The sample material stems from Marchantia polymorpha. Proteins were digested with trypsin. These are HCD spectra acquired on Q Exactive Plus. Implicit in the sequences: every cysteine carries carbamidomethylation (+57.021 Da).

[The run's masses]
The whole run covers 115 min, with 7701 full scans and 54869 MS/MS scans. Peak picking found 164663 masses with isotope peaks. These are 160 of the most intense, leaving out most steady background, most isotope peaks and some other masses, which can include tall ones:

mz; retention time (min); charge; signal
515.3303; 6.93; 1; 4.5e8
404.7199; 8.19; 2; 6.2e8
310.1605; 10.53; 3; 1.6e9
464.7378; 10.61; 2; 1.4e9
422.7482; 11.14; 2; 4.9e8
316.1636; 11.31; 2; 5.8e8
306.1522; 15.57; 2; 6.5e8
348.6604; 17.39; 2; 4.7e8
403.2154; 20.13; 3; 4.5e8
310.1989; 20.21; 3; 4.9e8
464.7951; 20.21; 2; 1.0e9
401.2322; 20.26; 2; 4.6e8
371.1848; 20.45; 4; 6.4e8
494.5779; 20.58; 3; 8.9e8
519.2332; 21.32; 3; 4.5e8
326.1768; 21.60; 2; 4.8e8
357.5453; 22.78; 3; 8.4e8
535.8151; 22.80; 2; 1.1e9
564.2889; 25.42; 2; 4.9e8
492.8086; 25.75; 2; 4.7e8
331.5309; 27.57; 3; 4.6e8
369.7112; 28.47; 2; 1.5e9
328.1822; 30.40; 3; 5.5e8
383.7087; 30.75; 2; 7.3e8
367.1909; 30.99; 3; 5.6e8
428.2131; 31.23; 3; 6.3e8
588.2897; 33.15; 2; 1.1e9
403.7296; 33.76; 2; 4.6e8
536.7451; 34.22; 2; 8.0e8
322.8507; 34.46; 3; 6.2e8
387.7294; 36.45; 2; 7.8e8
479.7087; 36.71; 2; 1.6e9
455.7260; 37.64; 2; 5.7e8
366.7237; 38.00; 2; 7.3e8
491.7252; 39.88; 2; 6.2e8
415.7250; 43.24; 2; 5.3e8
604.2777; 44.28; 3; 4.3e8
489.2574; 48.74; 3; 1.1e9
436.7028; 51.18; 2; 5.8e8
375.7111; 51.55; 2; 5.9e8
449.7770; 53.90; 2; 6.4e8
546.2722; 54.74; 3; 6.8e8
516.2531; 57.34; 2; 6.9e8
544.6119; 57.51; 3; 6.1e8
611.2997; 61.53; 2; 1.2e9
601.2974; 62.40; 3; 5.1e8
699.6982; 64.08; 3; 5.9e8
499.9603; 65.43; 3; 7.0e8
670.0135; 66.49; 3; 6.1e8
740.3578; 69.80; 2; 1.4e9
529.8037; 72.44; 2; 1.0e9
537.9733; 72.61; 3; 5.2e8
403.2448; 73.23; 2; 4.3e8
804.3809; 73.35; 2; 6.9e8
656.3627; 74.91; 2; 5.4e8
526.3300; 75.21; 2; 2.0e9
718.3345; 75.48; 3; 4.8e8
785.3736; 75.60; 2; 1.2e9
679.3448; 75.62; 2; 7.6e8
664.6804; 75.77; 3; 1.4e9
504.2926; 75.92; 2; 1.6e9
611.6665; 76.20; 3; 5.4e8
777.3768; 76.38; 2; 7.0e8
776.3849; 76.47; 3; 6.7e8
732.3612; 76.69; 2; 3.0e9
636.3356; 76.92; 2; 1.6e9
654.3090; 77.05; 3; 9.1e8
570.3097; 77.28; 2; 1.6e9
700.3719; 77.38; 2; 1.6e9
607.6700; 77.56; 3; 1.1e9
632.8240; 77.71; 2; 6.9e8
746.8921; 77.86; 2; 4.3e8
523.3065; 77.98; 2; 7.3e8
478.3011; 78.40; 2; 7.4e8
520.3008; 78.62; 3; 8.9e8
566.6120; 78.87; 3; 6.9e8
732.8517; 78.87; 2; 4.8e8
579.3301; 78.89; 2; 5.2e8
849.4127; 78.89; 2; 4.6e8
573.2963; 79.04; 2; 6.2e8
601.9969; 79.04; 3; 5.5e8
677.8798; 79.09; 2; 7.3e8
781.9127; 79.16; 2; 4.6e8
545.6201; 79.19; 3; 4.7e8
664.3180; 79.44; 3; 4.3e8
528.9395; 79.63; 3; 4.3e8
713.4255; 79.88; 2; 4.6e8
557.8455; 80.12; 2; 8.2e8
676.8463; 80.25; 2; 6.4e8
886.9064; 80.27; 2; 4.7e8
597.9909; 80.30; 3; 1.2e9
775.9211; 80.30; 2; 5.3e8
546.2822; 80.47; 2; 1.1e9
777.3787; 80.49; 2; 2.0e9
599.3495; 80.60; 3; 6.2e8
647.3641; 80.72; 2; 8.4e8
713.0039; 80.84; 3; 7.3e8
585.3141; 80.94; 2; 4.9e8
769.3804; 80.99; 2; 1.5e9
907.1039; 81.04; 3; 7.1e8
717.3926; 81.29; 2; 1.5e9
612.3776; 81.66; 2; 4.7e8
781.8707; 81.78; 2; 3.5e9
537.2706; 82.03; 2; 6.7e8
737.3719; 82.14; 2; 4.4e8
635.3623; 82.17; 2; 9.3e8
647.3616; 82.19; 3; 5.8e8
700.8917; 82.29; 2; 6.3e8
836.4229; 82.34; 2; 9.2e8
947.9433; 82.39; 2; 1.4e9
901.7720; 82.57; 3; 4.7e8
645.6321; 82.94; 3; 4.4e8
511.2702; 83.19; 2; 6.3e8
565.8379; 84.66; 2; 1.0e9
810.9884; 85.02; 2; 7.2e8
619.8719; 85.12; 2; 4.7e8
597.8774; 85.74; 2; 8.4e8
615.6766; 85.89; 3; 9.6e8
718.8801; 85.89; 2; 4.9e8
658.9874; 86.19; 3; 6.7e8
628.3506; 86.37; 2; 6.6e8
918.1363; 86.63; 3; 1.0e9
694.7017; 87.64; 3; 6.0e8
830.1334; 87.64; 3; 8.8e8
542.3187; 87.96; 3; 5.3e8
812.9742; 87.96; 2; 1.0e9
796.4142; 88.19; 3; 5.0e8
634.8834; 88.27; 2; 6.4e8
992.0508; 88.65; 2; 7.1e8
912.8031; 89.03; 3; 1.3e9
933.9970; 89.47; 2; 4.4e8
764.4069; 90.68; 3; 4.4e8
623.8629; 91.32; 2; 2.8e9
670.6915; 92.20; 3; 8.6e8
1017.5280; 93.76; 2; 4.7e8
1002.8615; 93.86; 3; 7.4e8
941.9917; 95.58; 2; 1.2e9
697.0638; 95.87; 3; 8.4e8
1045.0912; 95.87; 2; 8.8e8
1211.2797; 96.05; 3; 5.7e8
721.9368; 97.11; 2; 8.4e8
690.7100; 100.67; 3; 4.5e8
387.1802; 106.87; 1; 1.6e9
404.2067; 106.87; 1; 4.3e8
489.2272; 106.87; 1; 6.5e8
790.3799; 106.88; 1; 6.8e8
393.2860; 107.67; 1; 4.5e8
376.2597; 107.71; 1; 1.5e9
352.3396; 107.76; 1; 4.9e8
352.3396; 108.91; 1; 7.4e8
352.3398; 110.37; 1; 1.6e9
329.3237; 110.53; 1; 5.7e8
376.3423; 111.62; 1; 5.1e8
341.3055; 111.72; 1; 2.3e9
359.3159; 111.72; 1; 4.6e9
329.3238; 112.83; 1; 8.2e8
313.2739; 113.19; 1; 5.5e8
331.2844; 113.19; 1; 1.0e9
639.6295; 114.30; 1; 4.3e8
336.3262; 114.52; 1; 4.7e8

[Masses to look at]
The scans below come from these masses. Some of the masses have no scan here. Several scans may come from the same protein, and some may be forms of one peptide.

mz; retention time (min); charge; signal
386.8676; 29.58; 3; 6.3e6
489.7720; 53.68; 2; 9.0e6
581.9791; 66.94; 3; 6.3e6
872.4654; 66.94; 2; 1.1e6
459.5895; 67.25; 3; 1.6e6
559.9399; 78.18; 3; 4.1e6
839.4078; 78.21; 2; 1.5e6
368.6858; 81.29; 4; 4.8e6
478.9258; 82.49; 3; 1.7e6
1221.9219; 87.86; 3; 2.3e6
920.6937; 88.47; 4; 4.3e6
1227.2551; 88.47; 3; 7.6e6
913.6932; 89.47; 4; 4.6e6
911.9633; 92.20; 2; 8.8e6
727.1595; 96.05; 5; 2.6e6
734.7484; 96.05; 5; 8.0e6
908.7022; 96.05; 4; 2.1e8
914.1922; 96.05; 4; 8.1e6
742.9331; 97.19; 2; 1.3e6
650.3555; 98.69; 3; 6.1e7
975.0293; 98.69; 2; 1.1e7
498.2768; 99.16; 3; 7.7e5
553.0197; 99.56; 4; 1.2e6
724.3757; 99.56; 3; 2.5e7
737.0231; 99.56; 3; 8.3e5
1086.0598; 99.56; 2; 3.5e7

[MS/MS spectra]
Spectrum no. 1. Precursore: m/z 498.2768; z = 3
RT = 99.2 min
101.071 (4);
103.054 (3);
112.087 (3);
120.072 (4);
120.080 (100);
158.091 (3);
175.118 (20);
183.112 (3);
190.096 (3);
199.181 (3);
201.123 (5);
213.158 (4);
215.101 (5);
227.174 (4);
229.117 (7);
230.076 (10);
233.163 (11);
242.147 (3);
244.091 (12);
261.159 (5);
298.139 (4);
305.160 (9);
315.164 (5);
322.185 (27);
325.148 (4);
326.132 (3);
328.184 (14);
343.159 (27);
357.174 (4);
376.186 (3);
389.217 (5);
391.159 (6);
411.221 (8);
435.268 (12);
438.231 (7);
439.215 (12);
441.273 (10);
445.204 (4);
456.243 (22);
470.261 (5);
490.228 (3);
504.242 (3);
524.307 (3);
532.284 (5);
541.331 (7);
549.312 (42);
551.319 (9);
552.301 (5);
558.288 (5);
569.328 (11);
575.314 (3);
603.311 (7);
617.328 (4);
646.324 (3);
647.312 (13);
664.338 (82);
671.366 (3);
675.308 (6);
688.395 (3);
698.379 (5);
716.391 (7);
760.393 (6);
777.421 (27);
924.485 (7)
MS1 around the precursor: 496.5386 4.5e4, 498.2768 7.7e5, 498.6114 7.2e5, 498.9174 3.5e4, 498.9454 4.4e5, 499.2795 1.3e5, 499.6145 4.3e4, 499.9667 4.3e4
Leading candidate: QDVLLFIDNIFR [99%]
Fragment ions: 120.080 (imm. F), 664.338 (y5), 549.312 (y4), 343.159 (b3), 777.421 (y6), 322.185 (y2), 456.243 (b4), 175.118 (y1), 328.184 (int. DVL), 647.312 (y5-NH3), 439.215 (b4-NH3), 435.268 (y3), 244.091 (b2), 569.328 (b5), 233.163 (int. LF-CO), 230.076 (int. DN), 305.160 (y2-NH3), 551.319 (b5-H2O), 438.231 (b4-H2O), 924.485 (y7), 716.391 (b6), 229.117 (int. ID), 541.331 (a5), 760.393 (y6-NH3), 261.159 (int. LF), 532.284 (y4-NH3), 215.101 (int. DV), 698.379 (b6-H2O), 201.123 (int. ID-CO), 552.301 (b5-NH3), 389.217 (y6++), 315.164 (a3), 213.158 (int. VL), 325.148 (b3-H2O), 227.174 (int. LL), 101.071 (a1), 646.324 (y5-H2O), 376.186 (int. FID), 688.395 (a6), 490.228 (int. FIDN), 112.087 (imm. R-NH3), 199.181 (int. LL-CO), 326.132 (b3-NH3), 158.091 (y1-NH3)

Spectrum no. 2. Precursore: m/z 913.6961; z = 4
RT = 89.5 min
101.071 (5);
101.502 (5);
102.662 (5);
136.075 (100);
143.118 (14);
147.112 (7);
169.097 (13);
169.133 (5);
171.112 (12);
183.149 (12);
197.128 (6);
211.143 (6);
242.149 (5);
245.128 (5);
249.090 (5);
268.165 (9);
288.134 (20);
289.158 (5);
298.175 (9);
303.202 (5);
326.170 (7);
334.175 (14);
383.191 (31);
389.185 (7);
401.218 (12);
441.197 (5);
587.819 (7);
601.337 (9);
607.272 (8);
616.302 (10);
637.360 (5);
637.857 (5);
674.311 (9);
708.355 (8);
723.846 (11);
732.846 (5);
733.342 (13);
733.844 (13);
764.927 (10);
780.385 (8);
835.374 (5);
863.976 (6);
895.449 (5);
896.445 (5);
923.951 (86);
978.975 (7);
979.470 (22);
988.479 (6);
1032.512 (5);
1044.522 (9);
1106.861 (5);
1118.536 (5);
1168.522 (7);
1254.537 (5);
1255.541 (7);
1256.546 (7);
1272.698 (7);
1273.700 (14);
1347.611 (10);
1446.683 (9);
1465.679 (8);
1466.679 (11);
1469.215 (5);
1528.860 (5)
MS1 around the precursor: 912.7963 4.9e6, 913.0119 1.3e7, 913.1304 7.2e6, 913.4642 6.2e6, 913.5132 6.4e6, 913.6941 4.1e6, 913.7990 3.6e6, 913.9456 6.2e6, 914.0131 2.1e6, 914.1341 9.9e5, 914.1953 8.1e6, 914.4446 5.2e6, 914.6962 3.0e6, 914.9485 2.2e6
Leading candidate: GIYPAVDPLDSTSTM(ox)LQPW(kyn)IVGEEHYETAQGVK [35%]
Fragment ions: 136.075 (imm. Y), 923.951 (y16++), 383.191 (int. PAVD), 979.470 (y26+++), 288.134 (int. PW(kyn)), 334.175 (b3), 143.118 (a2), 169.097 (int. PA), 183.149 (int. PL-CO), 171.112 (b2), 401.218 (int. PW(kyn)I), 723.846 (y13++), 1347.611 (y12), 616.302 (y16+++), 601.337 (b6), 268.165 (int. PAV), 1446.683 (y13), 674.311 (y12++), 1044.522 (y18++), 780.385 (y14++), 326.170 (int. DPL), 147.112 (y1), 978.975 (y17-H2O++), 389.185 (int. M(ox)LQ), 211.143 (int. PL), 303.202 (y3), 1106.861 (y30+++), 1032.512 (y9), 896.445 (y8 isotope), 895.449 (y8), 101.071 (imm. Q), 249.090 (int. TM(ox)), 242.149 (int. LQ), 441.197 (int. DPLD)

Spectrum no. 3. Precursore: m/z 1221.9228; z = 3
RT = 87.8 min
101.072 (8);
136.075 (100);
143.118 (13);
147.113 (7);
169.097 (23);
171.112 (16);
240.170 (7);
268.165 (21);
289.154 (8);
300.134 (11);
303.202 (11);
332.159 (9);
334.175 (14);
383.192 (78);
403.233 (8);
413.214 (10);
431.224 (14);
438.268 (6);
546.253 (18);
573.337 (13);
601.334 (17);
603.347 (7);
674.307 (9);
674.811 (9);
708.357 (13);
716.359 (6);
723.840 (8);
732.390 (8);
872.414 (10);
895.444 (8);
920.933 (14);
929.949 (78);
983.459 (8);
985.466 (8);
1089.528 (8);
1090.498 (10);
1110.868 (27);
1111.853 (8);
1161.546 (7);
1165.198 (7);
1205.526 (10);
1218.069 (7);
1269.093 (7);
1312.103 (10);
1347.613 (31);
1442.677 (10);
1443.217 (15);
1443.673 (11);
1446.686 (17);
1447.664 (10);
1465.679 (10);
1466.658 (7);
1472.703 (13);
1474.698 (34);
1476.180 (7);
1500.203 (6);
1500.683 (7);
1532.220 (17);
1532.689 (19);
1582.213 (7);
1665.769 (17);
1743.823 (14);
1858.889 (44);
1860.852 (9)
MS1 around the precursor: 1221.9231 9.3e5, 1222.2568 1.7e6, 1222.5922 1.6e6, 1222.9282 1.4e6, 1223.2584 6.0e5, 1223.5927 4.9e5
Leading candidate: GIYPAVDPLDSTSTM(ox)LQPW(ox)IVGEEHYETAQGVK [65%]; or GIYPAVDPLDSTSTM(ox)LQP(ox)WIVGEEHYETAQGVK [10%]
The doubt is over which residue is modified.
Fragment ions for the first candidate: 136.075 (imm. Y), 383.192 (int. PAVD), 929.949 (y16++), 1858.889 (y16), 1474.698 (y26++), 1347.613 (y12), 1110.868 (y30+++), 169.097 (int. PA), 268.165 (int. PAV), 601.334 (b6), 1446.686 (y13), 1665.769 (y30++), 1532.220 (y27++), 171.112 (b2), 920.933 (y16-H2O++), 334.175 (b3), 1743.823 (y15-H2O), 431.224 (b4), 143.118 (a2), 573.337 (a6), 300.134 (int. PW(ox)), 303.202 (y3), 1312.103 (y23++), 1465.679 (y26-H2O++), 872.414 (y15-H2O++), 413.214 (b4-H2O), 674.811 (y12++ isotope), 332.159 (int. YPA), 674.307 (y12++), 723.840 (y13++), 732.390 (y7), 895.444 (y8), 403.233 (a4), 985.466 (y17-NH3++), 101.072 (imm. Q), 147.113 (y1), 1218.069 (y21++), 1161.546 (y10), 603.347 (y6), 716.359 (b7), 1500.203 (y27-CH4SO++)

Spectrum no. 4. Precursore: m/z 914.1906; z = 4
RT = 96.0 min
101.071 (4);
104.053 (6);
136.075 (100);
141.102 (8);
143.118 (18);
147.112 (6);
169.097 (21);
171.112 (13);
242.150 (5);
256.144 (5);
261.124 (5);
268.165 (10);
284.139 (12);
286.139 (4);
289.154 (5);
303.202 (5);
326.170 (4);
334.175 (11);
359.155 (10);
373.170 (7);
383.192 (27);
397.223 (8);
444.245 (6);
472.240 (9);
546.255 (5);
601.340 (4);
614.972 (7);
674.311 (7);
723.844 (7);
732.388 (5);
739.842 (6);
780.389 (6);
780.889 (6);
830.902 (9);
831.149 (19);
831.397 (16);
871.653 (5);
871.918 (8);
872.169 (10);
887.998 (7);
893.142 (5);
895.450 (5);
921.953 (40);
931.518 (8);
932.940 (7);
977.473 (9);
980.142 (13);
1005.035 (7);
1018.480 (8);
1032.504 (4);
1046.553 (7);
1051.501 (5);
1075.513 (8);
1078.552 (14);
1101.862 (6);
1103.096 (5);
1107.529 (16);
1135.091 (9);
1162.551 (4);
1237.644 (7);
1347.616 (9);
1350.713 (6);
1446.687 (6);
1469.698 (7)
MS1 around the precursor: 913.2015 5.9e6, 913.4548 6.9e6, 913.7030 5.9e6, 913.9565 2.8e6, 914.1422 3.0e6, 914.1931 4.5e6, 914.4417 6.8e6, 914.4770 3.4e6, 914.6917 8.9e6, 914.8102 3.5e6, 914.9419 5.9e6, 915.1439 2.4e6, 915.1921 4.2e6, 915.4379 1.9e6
Leading candidate: GIYPAVDPLDSTSTMLQPWIVGEEHYETAQGVK plus a sodium ion in place of a proton (+21.982 Da), site not determined [40%]
Fragment ions: 136.075 (imm. Y), 921.953 (y16++), 383.192 (int. PAVD), 169.097 (int. PA), 831.149 (y30++++ isotope), 143.118 (a2), 831.397 (y30++++ 2nd isotope), 1107.529 (y30+++), 980.142 (y26+++), 171.112 (b2), 284.139 (int. PW), 334.175 (b3), 268.165 (int. PAV), 830.902 (y30++++), 977.473 (y17-NH3++), 1347.616 (y12), 397.223 (int. PWI), 141.102 (int. PA-CO), 1018.480 (y27+++), 723.844 (y13++), 614.972 (y16+++), 674.311 (y12++), 1469.698 (y26++), 780.889 (y14++ isotope), 1446.687 (y13), 104.053 (imm. M), 780.389 (y14++), 147.112 (y1), 895.450 (y8), 1051.501 (y28+++), 256.144 (int. PW-CO), 732.388 (y7), 303.202 (y3), 261.124 (int. YP), 242.150 (int. LQ), 1032.504 (y9), 326.170 (int. DPL), 601.340 (b6), 101.071 (imm. Q), 286.139 (int. AVD)

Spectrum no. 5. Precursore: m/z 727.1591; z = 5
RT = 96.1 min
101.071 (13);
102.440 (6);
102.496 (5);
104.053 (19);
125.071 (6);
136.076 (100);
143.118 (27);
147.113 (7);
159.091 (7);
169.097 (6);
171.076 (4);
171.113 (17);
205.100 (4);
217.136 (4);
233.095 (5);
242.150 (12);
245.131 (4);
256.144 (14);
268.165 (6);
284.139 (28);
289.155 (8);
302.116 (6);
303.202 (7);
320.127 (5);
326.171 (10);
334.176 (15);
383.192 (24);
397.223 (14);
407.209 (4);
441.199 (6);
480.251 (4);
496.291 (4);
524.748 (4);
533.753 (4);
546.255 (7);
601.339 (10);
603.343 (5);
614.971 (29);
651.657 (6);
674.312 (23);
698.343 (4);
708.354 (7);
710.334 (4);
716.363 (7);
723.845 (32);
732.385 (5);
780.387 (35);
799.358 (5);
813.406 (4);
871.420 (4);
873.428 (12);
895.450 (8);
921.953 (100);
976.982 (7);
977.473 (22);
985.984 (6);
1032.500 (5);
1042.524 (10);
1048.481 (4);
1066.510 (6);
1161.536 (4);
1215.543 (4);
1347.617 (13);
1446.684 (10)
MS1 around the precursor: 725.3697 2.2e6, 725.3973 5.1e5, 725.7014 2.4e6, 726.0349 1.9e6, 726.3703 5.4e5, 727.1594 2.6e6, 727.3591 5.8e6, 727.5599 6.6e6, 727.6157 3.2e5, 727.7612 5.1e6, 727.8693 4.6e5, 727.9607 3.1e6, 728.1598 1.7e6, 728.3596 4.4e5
Leading candidate: GIYPAVDPLDSTSTMLQPWIVGEEHYETAQGVK [99%]
Fragment ions: 136.076 (imm. Y), 921.953 (y16++), 780.387 (y14++), 723.845 (y13++), 614.971 (y16+++), 284.139 (int. PW), 143.118 (a2), 383.192 (int. PAVD), 674.312 (y12++), 977.473 (y17-NH3++), 104.053 (imm. M), 171.113 (b2), 334.176 (b3), 397.223 (int. PWI), 256.144 (int. PW-CO), 1347.617 (y12), 101.071 (imm. Q), 873.428 (y15++), 242.150 (int. LQ), 326.171 (int. DPL), 1446.684 (y13), 601.339 (b6), 1042.524 (y18++), 895.450 (y8), 159.091 (imm. W), 147.113 (y1), 303.202 (y3), 716.363 (b7), 976.982 (y17-H2O++), 268.165 (int. PAV), 302.116 (int. STM-H2O), 169.097 (int. PA), 985.984 (y17++), 441.199 (int. DPLD), 1032.500 (y9), 732.385 (y7), 603.343 (y6), 320.127 (int. STM), 233.095 (int. TM), 217.136 (int. ML-CO), 205.100 (int. TM-CO), 496.291 (int. PWIV), 698.343 (b7-H2O), 245.131 (int. ML), 813.406 (b8)

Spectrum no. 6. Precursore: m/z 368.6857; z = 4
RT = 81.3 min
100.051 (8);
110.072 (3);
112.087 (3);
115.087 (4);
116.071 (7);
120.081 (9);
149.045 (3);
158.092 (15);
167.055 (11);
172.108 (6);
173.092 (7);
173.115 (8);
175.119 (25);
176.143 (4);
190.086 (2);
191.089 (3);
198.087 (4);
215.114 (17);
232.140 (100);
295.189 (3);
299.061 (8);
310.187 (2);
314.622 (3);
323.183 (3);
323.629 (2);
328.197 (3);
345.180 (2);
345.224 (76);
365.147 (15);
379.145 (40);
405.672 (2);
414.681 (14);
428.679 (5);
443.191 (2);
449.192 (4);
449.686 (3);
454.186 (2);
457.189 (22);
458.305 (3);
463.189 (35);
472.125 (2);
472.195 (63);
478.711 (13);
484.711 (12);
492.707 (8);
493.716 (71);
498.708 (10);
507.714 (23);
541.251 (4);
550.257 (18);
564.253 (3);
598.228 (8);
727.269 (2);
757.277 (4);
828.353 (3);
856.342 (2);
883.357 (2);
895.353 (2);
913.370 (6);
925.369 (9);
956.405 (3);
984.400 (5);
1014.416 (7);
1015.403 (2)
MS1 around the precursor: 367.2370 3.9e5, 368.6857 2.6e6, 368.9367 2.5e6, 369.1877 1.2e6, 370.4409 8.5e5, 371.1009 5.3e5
Leading candidate: FVQAGSEVSALLGR + a calcium ion in place of two protons (+37.947 Da) (site open) [40%]
Fragment ions: 232.140 (y2), 345.224 (y3), 175.119 (y1), 215.114 (y2-NH3), 158.092 (y1-NH3), 925.369 (b9-H2O), 120.081 (imm. F), 173.115 (y3++), 1014.416 (b10), 757.277 (b7), 328.197 (y3-NH3), 828.353 (a8), 458.305 (y4), 112.087 (imm. R-NH3), 856.342 (b8)

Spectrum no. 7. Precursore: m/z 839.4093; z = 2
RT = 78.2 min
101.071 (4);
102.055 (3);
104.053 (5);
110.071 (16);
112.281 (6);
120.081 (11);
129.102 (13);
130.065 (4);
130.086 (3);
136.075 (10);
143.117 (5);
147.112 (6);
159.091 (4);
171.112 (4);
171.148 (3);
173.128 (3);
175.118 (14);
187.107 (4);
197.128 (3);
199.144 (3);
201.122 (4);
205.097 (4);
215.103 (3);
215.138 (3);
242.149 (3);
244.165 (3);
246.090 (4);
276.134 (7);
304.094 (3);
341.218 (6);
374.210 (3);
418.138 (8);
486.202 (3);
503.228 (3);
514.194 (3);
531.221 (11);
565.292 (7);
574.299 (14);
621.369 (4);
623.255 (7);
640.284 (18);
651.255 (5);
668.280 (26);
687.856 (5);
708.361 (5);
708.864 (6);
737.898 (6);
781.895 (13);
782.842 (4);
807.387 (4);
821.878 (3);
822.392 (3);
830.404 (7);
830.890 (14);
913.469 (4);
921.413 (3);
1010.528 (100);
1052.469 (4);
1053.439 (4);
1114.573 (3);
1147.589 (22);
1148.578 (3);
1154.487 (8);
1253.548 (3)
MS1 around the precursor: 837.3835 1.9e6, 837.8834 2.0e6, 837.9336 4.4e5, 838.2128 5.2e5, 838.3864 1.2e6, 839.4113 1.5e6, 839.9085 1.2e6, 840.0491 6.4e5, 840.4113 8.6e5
Leading candidate: DGMNLHPYEYIVAR [99%]
Fragment ions: 1010.528 (y8), 668.280 (b6), 1147.589 (y9), 640.284 (a6), 110.071 (imm. H), 830.890 (p-NH3++), 574.299 (y9++), 175.118 (y1), 781.895 (y13++), 531.221 (b5), 136.075 (imm. Y), 418.138 (b4), 830.404 (p-H2O++), 565.292 (y9-H2O++), 143.117 (int. VA-CO), 651.255 (b6-NH3), 687.856 (y11++), 104.053 (imm. M), 171.112 (int. VA), 621.369 (y5), 913.469 (y7), 246.090 (int. MN), 503.228 (a5), 102.055 (imm. E), 304.094 (b3), 514.194 (b5-NH3)

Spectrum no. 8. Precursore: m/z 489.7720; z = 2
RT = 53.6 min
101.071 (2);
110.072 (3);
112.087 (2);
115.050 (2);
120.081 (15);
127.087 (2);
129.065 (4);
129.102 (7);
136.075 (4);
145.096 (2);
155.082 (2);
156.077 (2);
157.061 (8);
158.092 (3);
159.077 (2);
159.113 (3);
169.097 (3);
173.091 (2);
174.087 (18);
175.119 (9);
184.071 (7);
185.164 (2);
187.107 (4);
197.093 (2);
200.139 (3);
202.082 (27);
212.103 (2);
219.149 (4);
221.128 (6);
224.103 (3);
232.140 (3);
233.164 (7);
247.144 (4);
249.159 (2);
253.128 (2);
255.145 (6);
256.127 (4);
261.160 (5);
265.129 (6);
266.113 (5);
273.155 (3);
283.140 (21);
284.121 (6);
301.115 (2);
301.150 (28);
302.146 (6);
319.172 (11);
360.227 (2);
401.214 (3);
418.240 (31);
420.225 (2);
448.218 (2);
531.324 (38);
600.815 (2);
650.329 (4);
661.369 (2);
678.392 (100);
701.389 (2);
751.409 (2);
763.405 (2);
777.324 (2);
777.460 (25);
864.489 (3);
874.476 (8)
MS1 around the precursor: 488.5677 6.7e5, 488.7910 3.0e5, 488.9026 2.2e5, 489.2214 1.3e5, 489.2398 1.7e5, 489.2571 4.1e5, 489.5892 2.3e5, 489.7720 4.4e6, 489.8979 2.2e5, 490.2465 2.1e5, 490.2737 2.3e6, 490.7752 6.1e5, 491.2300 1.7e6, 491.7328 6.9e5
Leading candidate: NSVFIVSGR [99%]
Fragment ions: 678.392 (y6), 531.324 (y5), 418.240 (y4), 301.150 (b3), 202.082 (b2), 777.460 (y7), 283.140 (b3-H2O), 174.087 (a2), 120.081 (imm. F), 319.172 (y3), 175.119 (y1), 184.071 (b2-H2O), 233.164 (int. FI-CO), 284.121 (b3-NH3), 302.146 (y3-NH3), 261.160 (int. FI), 187.107 (int. SV), 247.144 (int. VF), 219.149 (int. VF-CO), 864.489 (y8), 169.097 (int. SV-H2O), 159.113 (int. SV-CO), 232.140 (y2), 158.092 (y1-NH3), 273.155 (a3), 401.214 (y4-NH3), 360.227 (int. VFI), 448.218 (b4), 112.087 (imm. R-NH3), 661.369 (y6-NH3), 420.225 (a4)

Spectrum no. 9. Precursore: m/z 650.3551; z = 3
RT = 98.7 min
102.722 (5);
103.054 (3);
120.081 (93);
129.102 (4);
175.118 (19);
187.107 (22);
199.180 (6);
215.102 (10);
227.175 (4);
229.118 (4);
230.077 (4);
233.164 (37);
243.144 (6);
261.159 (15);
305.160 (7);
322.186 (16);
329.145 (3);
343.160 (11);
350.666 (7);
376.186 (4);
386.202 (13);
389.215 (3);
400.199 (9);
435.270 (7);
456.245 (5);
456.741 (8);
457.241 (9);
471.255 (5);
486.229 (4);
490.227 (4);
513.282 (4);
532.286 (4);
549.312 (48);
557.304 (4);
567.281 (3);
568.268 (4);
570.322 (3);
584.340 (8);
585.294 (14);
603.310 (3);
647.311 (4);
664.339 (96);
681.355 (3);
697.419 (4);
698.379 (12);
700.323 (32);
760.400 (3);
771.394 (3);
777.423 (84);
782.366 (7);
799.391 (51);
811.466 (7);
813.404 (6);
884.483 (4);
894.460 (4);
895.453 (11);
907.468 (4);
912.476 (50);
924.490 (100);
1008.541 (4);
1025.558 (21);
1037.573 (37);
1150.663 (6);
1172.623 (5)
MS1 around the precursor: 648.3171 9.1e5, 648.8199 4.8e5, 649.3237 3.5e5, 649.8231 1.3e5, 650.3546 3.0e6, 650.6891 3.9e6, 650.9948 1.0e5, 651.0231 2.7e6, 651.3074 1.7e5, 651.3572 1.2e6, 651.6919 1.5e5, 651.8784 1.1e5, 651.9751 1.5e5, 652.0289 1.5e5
Compared with scan 1, this peptide measures about 456.23 Da heavier. The peaks in common include that scan's y1, y2, y3, y4, y5, y6, y6++ and y7. Shifted by that mass: scan 1's b2 to 700.323 (b6 here), b3 to 799.391 (b7 here), b4 to 912.476 (b8 here), b5 to 1025.558 (b9 here), b6 to 1172.623 (b10 here).
Leading candidate: DVNKQDVLLFIDNIFR [99%]
Fragment ions: 924.490 (y7), 664.339 (y5), 120.081 (imm. F), 777.423 (y6), 799.391 (b7), 912.476 (b8), 549.312 (y4), 1037.573 (y8), 233.164 (int. LF-CO), 700.323 (b6), 187.107 (a2), 1025.558 (b9), 175.118 (y1), 322.186 (y2), 261.159 (int. LF), 585.294 (b5), 895.453 (b8-NH3), 343.160 (int. QDV), 215.102 (b2), 457.241 (b4), 400.199 (b7++), 456.741 (b8++), 782.366 (b7-NH3), 305.160 (y2-NH3), 435.270 (y3), 350.666 (b6++), 199.180 (int. LL-CO), 1150.663 (y9), 243.144 (int. NK), 456.245 (int. QDVL), 1172.623 (b10), 471.255 (int. KQDV), 486.229 (int. NKQD), 907.468 (y7-NH3), 230.077 (int. DN), 532.286 (y4-NH3), 884.483 (a8), 227.175 (int. LL), 647.311 (y5-NH3), 568.268 (b5-NH3), 229.118 (int. ID), 376.186 (int. FID), 557.304 (a5), 490.227 (int. FIDN), 894.460 (b8-H2O), 513.282 (b9++), 1008.541 (b9-NH3), 771.394 (a7), 329.145 (b3), 760.400 (y6-NH3), 567.281 (b5-H2O), 389.215 (y6++)

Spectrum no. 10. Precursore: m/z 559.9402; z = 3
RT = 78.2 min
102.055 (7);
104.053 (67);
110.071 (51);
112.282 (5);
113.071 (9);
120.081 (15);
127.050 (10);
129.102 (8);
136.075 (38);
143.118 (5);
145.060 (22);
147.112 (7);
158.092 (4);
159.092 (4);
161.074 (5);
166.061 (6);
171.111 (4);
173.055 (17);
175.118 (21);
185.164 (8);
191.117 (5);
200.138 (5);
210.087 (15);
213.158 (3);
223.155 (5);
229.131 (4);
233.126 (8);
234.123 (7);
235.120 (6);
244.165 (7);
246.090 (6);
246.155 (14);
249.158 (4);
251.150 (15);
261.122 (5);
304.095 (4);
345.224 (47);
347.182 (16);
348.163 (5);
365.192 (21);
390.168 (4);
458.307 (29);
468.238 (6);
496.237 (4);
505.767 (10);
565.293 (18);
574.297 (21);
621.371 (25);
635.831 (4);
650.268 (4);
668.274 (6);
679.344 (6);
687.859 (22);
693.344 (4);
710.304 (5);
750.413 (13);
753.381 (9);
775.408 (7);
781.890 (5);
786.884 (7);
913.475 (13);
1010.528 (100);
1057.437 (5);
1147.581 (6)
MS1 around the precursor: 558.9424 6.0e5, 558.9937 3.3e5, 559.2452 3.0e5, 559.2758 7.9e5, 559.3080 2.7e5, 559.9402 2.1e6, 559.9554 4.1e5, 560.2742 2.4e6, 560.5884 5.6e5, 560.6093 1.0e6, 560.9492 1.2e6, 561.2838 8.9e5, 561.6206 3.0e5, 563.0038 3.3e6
Same neutral mass as scan 7, in a different charge state and at about the same time. Shared peaks include that scan's y1, y5, y7, y8, y9, y9++, y11++ and y13++.
Leading candidate: DGMNLHPYEYIVAR [99%]
Fragment ions: 1010.528 (y8), 104.053 (imm. M), 110.071 (imm. H), 345.224 (y3), 136.075 (imm. Y), 458.307 (y4), 621.371 (y5), 145.060 (a2), 687.859 (y11++), 175.118 (y1), 365.192 (int. NLH), 574.297 (y9++), 565.293 (y9-H2O++), 173.055 (b2), 251.150 (int. LH), 246.155 (y2), 750.413 (y6), 913.475 (y7), 505.767 (y8++), 753.381 (y12++), 185.164 (int. IV-CO), 233.126 (int. PY-CO), 102.055 (imm. E), 246.090 (int. MN), 668.274 (b6), 679.344 (y11-NH3++), 235.120 (int. HP), 1147.581 (y9), 261.122 (int. PY), 1057.437 (b9), 781.890 (y13++), 143.118 (int. VA-CO), 223.155 (int. LH-CO), 229.131 (y2-NH3), 390.168 (int. PYE), 158.092 (y1-NH3), 304.095 (b3), 171.111 (int. VA), 650.268 (b6-H2O), 213.158 (int. IV)

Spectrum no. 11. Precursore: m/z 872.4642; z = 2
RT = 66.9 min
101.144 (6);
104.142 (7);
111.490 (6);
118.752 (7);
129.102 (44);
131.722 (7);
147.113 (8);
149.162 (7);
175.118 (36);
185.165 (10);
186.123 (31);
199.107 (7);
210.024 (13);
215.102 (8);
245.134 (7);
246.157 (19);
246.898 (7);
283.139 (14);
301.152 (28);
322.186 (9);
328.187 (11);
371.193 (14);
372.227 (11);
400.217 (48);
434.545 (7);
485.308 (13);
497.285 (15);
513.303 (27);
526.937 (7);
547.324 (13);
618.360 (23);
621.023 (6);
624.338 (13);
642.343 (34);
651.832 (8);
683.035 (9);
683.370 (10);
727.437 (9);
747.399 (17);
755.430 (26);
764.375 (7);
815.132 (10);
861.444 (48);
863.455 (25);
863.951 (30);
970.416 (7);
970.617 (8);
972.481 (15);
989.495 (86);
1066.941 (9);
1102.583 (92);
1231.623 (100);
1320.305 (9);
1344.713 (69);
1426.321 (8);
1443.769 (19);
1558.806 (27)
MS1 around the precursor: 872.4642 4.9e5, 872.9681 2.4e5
Leading candidate: GKDVLEIQNEASTIAR [99%]
Fragment ions: 1231.623 (y11), 1102.583 (y10), 989.495 (y9), 1344.713 (y12), 861.444 (y8), 400.217 (b4), 175.118 (y1), 642.343 (b6), 186.123 (b2), 863.951 (p-NH3++), 301.152 (b3), 513.303 (b5), 1558.806 (y14), 755.430 (b7), 863.455 (p-H2O++), 618.360 (y6), 1443.769 (y13), 246.157 (y2), 747.399 (y7), 972.481 (y9-NH3), 371.193 (int. EIQ), 283.139 (b3-H2O), 624.338 (b6-H2O), 547.324 (y5), 485.308 (a5), 372.227 (a4), 328.187 (int. DVL), 727.437 (a7), 215.102 (int. DV)

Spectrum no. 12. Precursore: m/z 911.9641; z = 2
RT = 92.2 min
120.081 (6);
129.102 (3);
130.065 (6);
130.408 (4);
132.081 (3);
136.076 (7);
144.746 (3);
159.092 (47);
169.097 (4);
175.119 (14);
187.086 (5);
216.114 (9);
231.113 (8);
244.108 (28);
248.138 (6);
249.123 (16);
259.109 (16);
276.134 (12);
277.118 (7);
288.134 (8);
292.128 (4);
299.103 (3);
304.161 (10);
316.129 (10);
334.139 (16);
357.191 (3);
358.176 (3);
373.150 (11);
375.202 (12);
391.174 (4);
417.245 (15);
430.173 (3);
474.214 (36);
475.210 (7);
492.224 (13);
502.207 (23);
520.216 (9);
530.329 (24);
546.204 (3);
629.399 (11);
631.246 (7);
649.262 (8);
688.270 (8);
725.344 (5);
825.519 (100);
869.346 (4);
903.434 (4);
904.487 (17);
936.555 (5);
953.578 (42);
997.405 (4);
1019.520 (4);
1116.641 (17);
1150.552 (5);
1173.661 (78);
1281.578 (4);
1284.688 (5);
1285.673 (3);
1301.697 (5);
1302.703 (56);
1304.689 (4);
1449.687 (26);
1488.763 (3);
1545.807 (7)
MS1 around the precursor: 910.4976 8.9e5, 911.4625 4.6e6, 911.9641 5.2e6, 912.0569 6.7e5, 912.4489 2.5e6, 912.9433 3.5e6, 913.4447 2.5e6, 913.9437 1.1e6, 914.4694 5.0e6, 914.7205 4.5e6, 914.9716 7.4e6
Leading candidate: EFGWEGYQPVVLLER isolated at M+1 [99%]
Fragment ions: 825.519 (y7), 1173.661 (y10), 1302.703 (y11), 159.092 (imm. W), 953.578 (y8), 244.108 (int. GW), 530.329 (y4), 502.207 (b4-H2O), 1116.641 (y9), 259.109 (b2-H2O), 334.139 (b3), 249.123 (a2), 417.245 (y3), 175.119 (y1), 492.224 (a4), 373.150 (int. GWE), 629.399 (y5), 316.129 (b3-H2O), 304.161 (y2), 216.114 (int. GW-CO), 520.216 (b4), 688.270 (b6-H2O), 649.262 (b5), 277.118 (b2), 1545.807 (y13), 136.076 (imm. Y), 631.246 (b5-H2O), 120.081 (imm. F), 936.555 (y8-NH3), 1284.688 (y11-H2O), 997.405 (b8), 292.128 (int. YQ), 869.346 (b7), 391.174 (int. FGW), 1285.673 (y11-NH3), 430.173 (int. GWEG)

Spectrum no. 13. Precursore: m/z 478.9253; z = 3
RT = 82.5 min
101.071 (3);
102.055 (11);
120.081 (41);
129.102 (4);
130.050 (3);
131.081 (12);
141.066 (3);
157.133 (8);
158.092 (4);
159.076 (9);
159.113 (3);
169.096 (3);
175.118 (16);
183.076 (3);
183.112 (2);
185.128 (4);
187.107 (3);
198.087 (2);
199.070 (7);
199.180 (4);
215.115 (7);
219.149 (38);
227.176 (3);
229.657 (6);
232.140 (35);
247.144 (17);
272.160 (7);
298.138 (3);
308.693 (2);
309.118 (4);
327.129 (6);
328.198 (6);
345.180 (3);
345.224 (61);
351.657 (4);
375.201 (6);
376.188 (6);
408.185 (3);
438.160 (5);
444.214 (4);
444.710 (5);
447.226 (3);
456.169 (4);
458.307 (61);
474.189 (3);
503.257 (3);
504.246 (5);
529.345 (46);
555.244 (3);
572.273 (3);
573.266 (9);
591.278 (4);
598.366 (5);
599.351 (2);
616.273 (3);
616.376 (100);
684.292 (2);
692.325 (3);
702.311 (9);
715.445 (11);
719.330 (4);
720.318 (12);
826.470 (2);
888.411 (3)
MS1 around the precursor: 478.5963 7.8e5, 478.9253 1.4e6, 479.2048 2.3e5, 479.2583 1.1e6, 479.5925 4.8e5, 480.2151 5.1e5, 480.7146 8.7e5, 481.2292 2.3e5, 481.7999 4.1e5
Leading candidate: FVQ(deam)AGSEVSALLGR [95%]
Fragment ions: 616.376 (y6), 345.224 (y3), 458.307 (y4), 529.345 (y5), 120.081 (imm. F), 219.149 (a2), 232.140 (y2), 247.144 (b2), 175.118 (y1), 131.081 (int. SA-CO), 720.318 (b7), 715.445 (y7), 102.055 (imm. E), 573.266 (b6-H2O), 159.076 (int. SA), 702.311 (b7-H2O), 157.133 (int. AL-CO), 215.115 (y2-NH3), 272.160 (int. SAL), 229.657 (y4++), 376.188 (b3), 328.198 (y3-NH3), 504.246 (b5), 598.366 (y6-H2O), 591.278 (b6), 185.128 (int. AL), 199.180 (int. LL-CO), 158.092 (y1-NH3), 888.411 (b9-H2O), 169.096 (int. VS-H2O), 447.226 (b4), 159.113 (int. VS-CO), 227.176 (int. LL), 692.325 (a7), 141.066 (int. SA-H2O), 187.107 (int. VS), 599.351 (y6-NH3), 308.693 (y6++), 826.470 (y8-H2O)

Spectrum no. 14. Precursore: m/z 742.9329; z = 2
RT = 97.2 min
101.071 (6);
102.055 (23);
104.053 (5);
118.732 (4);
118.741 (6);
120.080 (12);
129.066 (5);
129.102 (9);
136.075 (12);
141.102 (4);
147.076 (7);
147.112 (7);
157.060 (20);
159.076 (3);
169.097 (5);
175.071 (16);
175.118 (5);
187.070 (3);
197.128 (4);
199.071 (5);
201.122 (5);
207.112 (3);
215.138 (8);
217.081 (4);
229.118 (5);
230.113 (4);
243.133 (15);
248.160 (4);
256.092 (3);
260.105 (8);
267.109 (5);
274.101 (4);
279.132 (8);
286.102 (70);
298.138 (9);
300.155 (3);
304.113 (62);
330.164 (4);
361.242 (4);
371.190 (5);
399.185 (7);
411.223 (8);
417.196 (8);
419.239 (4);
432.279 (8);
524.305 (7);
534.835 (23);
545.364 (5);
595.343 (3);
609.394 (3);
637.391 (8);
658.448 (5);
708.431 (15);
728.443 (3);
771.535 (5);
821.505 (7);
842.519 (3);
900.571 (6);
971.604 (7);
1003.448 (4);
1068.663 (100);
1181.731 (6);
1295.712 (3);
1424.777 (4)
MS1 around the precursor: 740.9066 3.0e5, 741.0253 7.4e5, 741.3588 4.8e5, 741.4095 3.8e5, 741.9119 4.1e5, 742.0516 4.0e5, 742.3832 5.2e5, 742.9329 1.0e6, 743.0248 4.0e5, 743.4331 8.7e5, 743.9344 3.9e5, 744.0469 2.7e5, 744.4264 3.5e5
Leading candidate: SSELPAELLLALTK [99%]
Fragment ions: 1068.663 (y10), 286.102 (b3-H2O), 304.113 (b3), 534.835 (y10++), 102.055 (imm. E), 157.060 (b2-H2O), 175.071 (b2), 243.133 (int. EL), 129.102 (y1-H2O), 298.138 (int. PAE), 417.196 (b4), 215.138 (int. LT), 411.223 (int. ELPA), 432.279 (y4), 637.391 (int. PAELLL), 147.076 (a2), 524.305 (int. PAELL), 399.185 (b4-H2O), 971.604 (y9), 147.112 (y1), 900.571 (y8), 169.097 (int. PA), 199.071 (int. SE-H2O), 545.364 (y5), 771.535 (y7), 658.448 (y6), 330.164 (int. SEL), 248.160 (y2), 361.242 (y3), 217.081 (int. SE), 141.102 (int. PA-CO), 197.128 (int. LT-H2O)

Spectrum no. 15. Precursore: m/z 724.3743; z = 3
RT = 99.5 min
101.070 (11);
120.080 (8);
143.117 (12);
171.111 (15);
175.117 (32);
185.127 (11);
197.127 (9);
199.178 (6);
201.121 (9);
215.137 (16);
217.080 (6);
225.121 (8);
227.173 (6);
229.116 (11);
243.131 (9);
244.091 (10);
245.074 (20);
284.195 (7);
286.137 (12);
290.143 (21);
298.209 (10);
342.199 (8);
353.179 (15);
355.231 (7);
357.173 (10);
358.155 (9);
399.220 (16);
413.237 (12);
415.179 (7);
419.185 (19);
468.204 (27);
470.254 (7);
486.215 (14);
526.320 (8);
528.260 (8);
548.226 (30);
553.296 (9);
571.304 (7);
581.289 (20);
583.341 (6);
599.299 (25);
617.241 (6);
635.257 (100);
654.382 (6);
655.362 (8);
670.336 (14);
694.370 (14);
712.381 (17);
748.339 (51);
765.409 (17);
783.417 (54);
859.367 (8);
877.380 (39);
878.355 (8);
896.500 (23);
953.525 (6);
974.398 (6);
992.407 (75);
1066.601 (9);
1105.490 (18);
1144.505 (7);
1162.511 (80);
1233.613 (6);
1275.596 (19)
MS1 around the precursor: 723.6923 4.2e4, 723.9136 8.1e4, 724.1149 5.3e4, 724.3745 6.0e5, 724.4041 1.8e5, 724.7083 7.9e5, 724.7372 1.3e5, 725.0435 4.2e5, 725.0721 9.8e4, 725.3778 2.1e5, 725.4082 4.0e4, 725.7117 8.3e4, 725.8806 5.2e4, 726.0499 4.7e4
Leading candidate: ELQDIIAILGLDELSEEDR [99%]
Fragment ions: 635.257 (y5), 1162.511 (y10), 992.407 (y8), 783.417 (b7), 748.339 (y6), 877.380 (y7), 175.117 (y1), 548.226 (y4), 468.204 (b4-H2O), 599.299 (b5), 896.500 (b8), 290.143 (y2), 581.289 (b5-H2O), 245.074 (int. DE), 419.185 (y3), 1275.596 (y11), 1105.490 (y9), 712.381 (b6), 765.409 (b7-H2O), 215.137 (a2), 399.220 (int. LGLD), 171.111 (int. LG), 353.179 (b3-H2O), 694.370 (b6-H2O), 486.215 (b4), 143.117 (int. LG-CO), 413.237 (int. DIIA), 286.137 (int. GLD), 185.127 (int. IA), 229.116 (int. DI), 101.070 (imm. Q), 298.209 (int. IIA), 244.091 (int. QD), 357.173 (int. LQD), 201.121 (int. LS), 358.155 (int. LDE), 1066.601 (b10), 243.131 (b2), 859.367 (y7-H2O), 342.199 (int. DII), 225.121 (b2-H2O), 470.254 (int. LQDI), 284.195 (int. ILG), 571.304 (a5), 355.231 (int. AILG), 415.179 (int. GLDE), 1144.505 (y10-H2O), 217.080 (int. SE), 227.173 (int. II), 974.398 (y8-H2O), 617.241 (y5-H2O), 199.178 (int. II-CO)

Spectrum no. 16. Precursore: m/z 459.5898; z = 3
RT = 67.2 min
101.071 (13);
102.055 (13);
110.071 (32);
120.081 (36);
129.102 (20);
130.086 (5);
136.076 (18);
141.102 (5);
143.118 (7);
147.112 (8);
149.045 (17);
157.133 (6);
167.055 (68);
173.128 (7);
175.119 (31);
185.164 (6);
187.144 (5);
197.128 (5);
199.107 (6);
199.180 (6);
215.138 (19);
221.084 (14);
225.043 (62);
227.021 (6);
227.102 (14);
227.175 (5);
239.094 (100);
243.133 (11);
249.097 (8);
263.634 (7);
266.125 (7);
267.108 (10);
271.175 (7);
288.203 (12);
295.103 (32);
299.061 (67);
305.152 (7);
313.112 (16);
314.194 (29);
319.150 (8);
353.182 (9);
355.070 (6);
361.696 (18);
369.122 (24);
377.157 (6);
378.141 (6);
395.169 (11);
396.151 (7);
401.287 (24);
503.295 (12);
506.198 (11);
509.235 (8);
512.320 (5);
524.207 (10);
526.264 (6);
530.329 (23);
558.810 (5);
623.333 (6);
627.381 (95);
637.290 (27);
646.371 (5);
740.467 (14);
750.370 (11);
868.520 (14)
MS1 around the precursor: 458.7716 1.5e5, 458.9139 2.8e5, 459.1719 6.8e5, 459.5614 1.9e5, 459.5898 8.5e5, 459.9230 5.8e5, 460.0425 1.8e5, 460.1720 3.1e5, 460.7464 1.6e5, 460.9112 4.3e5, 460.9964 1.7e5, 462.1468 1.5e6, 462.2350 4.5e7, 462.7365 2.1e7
Leading candidate: LEEHQLPEILR [99%]
Fragment ions: 627.381 (y5), 110.071 (imm. H), 175.119 (y1), 314.194 (y5++), 637.290 (b5), 401.287 (y3), 530.329 (y4), 215.138 (a2), 740.467 (y6), 868.520 (y7), 101.071 (imm. Q), 102.055 (imm. E), 503.295 (y8++), 288.203 (y2), 243.133 (b2), 395.169 (int. EHQ), 750.370 (b6), 524.207 (int. EEHQ), 319.150 (b5++), 509.235 (b4), 396.151 (int. EEH), 271.175 (y2-NH3), 623.333 (y10-H2O++), 377.157 (int. EHQ-H2O), 378.141 (int. EEH-H2O), 512.320 (y4-H2O), 558.810 (y9-H2O++)

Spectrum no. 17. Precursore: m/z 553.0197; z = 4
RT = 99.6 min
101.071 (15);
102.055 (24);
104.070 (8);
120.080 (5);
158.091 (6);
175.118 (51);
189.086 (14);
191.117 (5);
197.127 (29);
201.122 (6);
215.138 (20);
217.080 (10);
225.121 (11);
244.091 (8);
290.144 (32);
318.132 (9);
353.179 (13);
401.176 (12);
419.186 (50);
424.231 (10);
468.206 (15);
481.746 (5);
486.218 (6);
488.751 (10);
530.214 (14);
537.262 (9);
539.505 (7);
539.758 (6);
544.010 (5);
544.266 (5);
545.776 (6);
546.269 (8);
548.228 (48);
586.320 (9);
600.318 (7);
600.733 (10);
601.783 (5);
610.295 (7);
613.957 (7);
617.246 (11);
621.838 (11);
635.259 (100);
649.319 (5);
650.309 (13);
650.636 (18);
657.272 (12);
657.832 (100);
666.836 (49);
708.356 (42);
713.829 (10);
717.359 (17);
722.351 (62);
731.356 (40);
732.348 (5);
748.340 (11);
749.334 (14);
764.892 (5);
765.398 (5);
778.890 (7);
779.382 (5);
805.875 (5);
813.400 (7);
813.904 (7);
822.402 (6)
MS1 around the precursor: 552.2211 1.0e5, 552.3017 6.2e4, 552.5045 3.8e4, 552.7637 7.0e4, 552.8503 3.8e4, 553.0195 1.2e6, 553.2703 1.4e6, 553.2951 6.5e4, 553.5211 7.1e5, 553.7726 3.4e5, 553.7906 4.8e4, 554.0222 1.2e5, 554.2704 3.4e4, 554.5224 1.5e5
Relative to scan 15, the neutral mass is about 37.95 Da heavier. The peaks in common include that scan's b4, y1, y2, y3, y4, y5 and y6.
Leading candidate: ELQDIIAILGLDELSEEDR + a calcium ion in place of two protons (+37.947 Da) (site open) [90%]
Fragment ions: 635.259 (y5), 175.118 (y1), 419.186 (y3), 548.228 (y4), 290.144 (y2), 102.055 (a1), 215.138 (a2), 101.071 (imm. Q), 468.206 (b4-H2O), 530.214 (y4-H2O), 189.086 (int. SE-CO), 749.334 (y13++), 353.179 (b3-H2O), 657.272 (y11++), 401.176 (y3-H2O), 617.246 (y5-H2O), 748.340 (y6), 225.121 (b2-H2O), 217.080 (int. SE), 600.733 (y10++), 318.132 (y5++), 244.091 (int. QD), 201.122 (int. LS), 486.218 (b4), 158.091 (y1-NH3), 805.875 (y14++)

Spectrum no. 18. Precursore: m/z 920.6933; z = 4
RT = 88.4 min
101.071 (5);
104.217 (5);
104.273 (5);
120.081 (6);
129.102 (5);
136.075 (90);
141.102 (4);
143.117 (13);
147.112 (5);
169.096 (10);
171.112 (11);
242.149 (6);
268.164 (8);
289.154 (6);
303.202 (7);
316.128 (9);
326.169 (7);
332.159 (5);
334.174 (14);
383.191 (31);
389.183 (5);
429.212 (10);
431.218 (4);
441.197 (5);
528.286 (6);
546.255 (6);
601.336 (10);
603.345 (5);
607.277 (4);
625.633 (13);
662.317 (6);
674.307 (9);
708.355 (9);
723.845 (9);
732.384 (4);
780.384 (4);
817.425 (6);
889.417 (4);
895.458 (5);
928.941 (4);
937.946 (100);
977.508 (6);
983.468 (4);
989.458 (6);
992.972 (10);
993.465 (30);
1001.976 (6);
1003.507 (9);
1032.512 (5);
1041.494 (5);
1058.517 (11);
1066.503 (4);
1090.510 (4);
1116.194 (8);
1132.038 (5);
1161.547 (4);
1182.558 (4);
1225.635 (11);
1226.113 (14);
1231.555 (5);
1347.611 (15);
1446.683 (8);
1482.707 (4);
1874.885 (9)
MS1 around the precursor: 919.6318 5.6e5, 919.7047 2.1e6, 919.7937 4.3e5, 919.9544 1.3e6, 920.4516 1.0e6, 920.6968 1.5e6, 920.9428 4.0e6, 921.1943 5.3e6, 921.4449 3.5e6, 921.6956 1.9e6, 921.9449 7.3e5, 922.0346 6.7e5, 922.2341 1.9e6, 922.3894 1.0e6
Against scan 5, this peptide measures about 47.98 Da heavier. The peaks in common include that scan's y7, y8, y9, y12, y12++, y13, y13++ and y14++.
Leading candidate: GIYPAVDPLDSTSTM(ox)LQPW(diox)IVGEEHYETAQGVK [90%]
Fragment ions: 937.946 (y16++), 136.075 (imm. Y), 383.191 (int. PAVD), 993.465 (y17-NH3++), 1347.611 (y12), 334.174 (b3), 143.117 (a2), 625.633 (y16+++), 1058.517 (y18++), 171.112 (b2), 169.096 (int. PA), 992.972 (y17-H2O++), 601.336 (b6), 429.212 (int. PW(diox)I), 316.128 (int. PW(diox)), 723.845 (y13++), 1874.885 (y16), 674.307 (y12++), 1446.683 (y13), 268.164 (int. PAV), 1116.194 (y30+++), 303.202 (y3), 326.169 (int. DPL), 1001.976 (y17++), 242.149 (int. LQ), 101.071 (imm. Q), 895.458 (y8), 441.197 (int. DPLD), 1132.038 (y19++), 147.112 (y1), 603.345 (y6), 332.159 (int. W(diox)I), 389.183 (int. M(ox)LQ), 129.102 (y1-H2O), 1032.512 (y9), 732.384 (y7), 780.384 (y14++), 1161.547 (y10), 928.941 (y16-H2O++), 141.102 (int. PA-CO), 1482.707 (y26++), 889.417 (y15++), 1182.558 (y20++)

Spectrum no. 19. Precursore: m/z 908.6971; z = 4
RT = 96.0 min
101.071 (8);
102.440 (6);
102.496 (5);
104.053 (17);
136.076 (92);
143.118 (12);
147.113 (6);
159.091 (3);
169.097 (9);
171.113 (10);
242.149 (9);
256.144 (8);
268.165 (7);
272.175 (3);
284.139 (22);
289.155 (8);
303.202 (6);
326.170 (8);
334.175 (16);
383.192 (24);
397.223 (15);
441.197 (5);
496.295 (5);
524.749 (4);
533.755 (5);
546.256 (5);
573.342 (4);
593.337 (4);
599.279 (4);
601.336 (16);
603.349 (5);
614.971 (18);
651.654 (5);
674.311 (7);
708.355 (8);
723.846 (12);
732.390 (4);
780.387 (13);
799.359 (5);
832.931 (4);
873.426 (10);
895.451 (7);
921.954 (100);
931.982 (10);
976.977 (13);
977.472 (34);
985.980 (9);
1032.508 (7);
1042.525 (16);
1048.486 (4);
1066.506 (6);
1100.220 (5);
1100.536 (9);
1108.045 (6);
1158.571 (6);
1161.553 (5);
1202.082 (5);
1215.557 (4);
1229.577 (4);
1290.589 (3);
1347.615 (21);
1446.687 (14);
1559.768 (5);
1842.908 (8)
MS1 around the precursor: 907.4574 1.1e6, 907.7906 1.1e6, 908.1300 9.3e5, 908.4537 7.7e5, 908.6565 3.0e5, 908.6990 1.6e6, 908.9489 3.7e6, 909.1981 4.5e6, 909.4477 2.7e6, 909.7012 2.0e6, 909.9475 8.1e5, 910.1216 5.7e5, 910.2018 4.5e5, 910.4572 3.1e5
Same neutral mass as scan 5, at another charge and at about the same time. Shared peaks include that scan's y13, y13++, y14++, y15++, y16++, y16+++, y17++ and y18++.
Leading candidate: GIYPAVDPLDSTSTMLQPWIVGEEHYETAQGVK [99%]
Fragment ions: 921.954 (y16++), 136.076 (imm. Y), 977.472 (y17-NH3++), 383.192 (int. PAVD), 284.139 (int. PW), 1347.615 (y12), 614.971 (y16+++), 104.053 (imm. M), 334.175 (b3), 601.336 (b6), 1042.525 (y18++), 397.223 (int. PWI), 1446.687 (y13), 780.387 (y14++), 976.977 (y17-H2O++), 143.118 (a2), 723.846 (y13++), 171.113 (b2), 873.426 (y15++), 169.097 (int. PA), 985.980 (y17++), 242.149 (int. LQ), 326.170 (int. DPL), 256.144 (int. PW-CO), 101.071 (imm. Q), 1842.908 (y16), 674.311 (y12++), 895.451 (y8), 1032.508 (y9), 268.165 (int. PAV), 1158.571 (y20++), 303.202 (y3), 1108.045 (y19++), 147.113 (y1), 603.349 (y6), 441.197 (int. DPLD), 1161.553 (y10), 1559.768 (y14), 1202.082 (y21++), 732.390 (y7), 573.342 (a6), 1290.589 (y11), 159.091 (imm. W)

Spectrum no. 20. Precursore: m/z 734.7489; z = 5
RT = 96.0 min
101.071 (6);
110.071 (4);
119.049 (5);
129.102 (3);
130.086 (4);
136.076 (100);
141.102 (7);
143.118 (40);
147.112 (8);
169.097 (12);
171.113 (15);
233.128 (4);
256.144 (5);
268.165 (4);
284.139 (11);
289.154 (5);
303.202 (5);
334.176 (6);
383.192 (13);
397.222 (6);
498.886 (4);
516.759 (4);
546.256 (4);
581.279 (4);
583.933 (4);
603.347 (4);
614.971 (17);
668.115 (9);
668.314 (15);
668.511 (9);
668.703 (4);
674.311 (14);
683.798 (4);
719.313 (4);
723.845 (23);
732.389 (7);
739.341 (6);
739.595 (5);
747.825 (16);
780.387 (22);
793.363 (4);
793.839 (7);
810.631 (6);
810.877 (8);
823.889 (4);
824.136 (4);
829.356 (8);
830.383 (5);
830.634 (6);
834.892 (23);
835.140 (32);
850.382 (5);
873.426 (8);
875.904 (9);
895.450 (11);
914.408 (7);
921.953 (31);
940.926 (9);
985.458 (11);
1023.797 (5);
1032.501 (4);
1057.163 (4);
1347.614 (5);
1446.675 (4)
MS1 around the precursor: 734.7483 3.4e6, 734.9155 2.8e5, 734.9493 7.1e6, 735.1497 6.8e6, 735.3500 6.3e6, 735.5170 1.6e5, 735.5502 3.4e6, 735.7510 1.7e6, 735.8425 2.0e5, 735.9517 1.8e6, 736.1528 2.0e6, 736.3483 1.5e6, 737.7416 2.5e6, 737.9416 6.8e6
Leading candidate: GIYPAVDPLDSTSTMLQPWIVGEEHYETAQGVK plus a potassium ion in place of a proton (+37.956 Da), site not determined [40%]
Fragment ions: 136.076 (imm. Y), 143.118 (a2), 921.953 (y16++), 723.845 (y13++), 780.387 (y14++), 614.971 (y16+++), 171.113 (b2), 668.314 (y30^5 isotope), 674.311 (y12++), 169.097 (int. PA), 284.139 (int. PW), 895.450 (y8), 668.511 (y30^5 2nd isotope), 668.115 (y30^5), 147.112 (y1), 873.426 (y15++), 732.389 (y7), 141.102 (int. PA-CO), 334.176 (b3), 101.071 (imm. Q), 397.222 (int. PWI), 1347.614 (y12), 1023.797 (y27+++), 256.144 (int. PW-CO), 303.202 (y3), 581.279 (y10++), 110.071 (imm. H), 603.347 (y6), 516.759 (y9++), 1032.501 (y9), 268.165 (int. PAV), 1446.675 (y13), 130.086 (y1-NH3), 129.102 (y1-H2O)

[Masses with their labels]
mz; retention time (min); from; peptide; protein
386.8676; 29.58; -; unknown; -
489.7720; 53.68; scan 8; NSVFIVSGR; alpha,alpha-trehalose-phosphate synthase (UDP-forming) (A0A2R6W8M4)
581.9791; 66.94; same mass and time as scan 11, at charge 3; GKDVLEIQNEASTIAR; alpha,alpha-trehalose-phosphate synthase (UDP-forming) (A0A2R6W8M4)
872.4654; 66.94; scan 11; GKDVLEIQNEASTIAR; alpha,alpha-trehalose-phosphate synthase (UDP-forming) (A0A2R6W8M4)
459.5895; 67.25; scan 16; LEEHQLPEILR; RNA helicase (A0A176W7Y6)
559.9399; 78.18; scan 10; DGMNLHPYEYIVAR; alpha,alpha-trehalose-phosphate synthase (UDP-forming) (A0A2R6W8M4)
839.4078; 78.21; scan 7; DGMNLHPYEYIVAR; alpha,alpha-trehalose-phosphate synthase (UDP-forming) (A0A2R6W8M4)
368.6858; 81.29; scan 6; FVQAGSEVSALLGR plus a calcium ion in place of two protons (+37.947 Da), site not determined (only a guess); atpB, if the peptide is right
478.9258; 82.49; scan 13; FVQ(deam)AGSEVSALLGR; atpB
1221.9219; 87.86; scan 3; GIYPAVDPLDSTSTM(ox)LQPW(ox)IVGEEHYETAQGVK (uncertain); atpB, if the peptide is right
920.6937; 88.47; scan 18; GIYPAVDPLDSTSTM(ox)LQPW(diox)IVGEEHYETAQGVK; atpB
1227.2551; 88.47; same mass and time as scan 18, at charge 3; GIYPAVDPLDSTSTM(ox)LQPW(diox)IVGEEHYETAQGVK; atpB
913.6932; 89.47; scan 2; GIYPAVDPLDSTSTM(ox)LQPW(kyn)IVGEEHYETAQGVK (only a guess); atpB, if the peptide is right
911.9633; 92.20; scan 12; EFGWEGYQPVVLLER isolated at M+1; alpha,alpha-trehalose-phosphate synthase (UDP-forming) (A0A2R6W8M4)
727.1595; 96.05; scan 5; GIYPAVDPLDSTSTMLQPWIVGEEHYETAQGVK; atpB
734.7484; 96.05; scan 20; GIYPAVDPLDSTSTMLQPWIVGEEHYETAQGVK plus a potassium ion in place of a proton (+37.956 Da), site not determined (only a guess); atpB, if the peptide is right
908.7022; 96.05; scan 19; GIYPAVDPLDSTSTMLQPWIVGEEHYETAQGVK; atpB
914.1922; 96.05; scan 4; GIYPAVDPLDSTSTMLQPWIVGEEHYETAQGVK + a sodium ion in place of a proton (+21.982 Da) (site open) (only a guess); atpB, if the peptide is right
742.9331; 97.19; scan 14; SSELPAELLLALTK; RNA helicase (A0A176W7Y6)
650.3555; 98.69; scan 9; DVNKQDVLLFIDNIFR; atpB
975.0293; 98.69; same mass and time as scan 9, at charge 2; DVNKQDVLLFIDNIFR; atpB
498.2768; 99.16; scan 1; QDVLLFIDNIFR; atpB
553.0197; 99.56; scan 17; ELQDIIAILGLDELSEEDR + a calcium ion in place of two protons (+37.947 Da) (site open); atpB
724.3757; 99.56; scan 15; ELQDIIAILGLDELSEEDR; atpB
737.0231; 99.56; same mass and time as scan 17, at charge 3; ELQDIIAILGLDELSEEDR + a calcium ion in place of two protons (+37.947 Da) (site open); atpB
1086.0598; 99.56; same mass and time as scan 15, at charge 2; ELQDIIAILGLDELSEEDR; atpB

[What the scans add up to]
- Scans 1, 5, 9, 13, 15, 17, 18 and 19: 5 peptides of ATP synthase subunit beta, chloroplastic (atpB, P06284). These scans cover residues 260-289, 358-390 and 398-416 of its 492 residues. Scans 2, 3, 4, 6 and 20 may belong here too.
- Scans 7, 8, 10, 11 and 12: 4 peptides of alpha,alpha-trehalose-phosphate synthase (UDP-forming) (MARPO_0128s0020, A0A2R6W8M4). These scans cover residues 385-400, 405-419, 443-456 and 631-639 of its 872 residues.
- Scans 14 and 16: 2 peptides of RNA helicase (AXG93_223s1020, A0A176W7Y6). These scans cover residues 531-544 and 1161-1171 of its 1540 residues.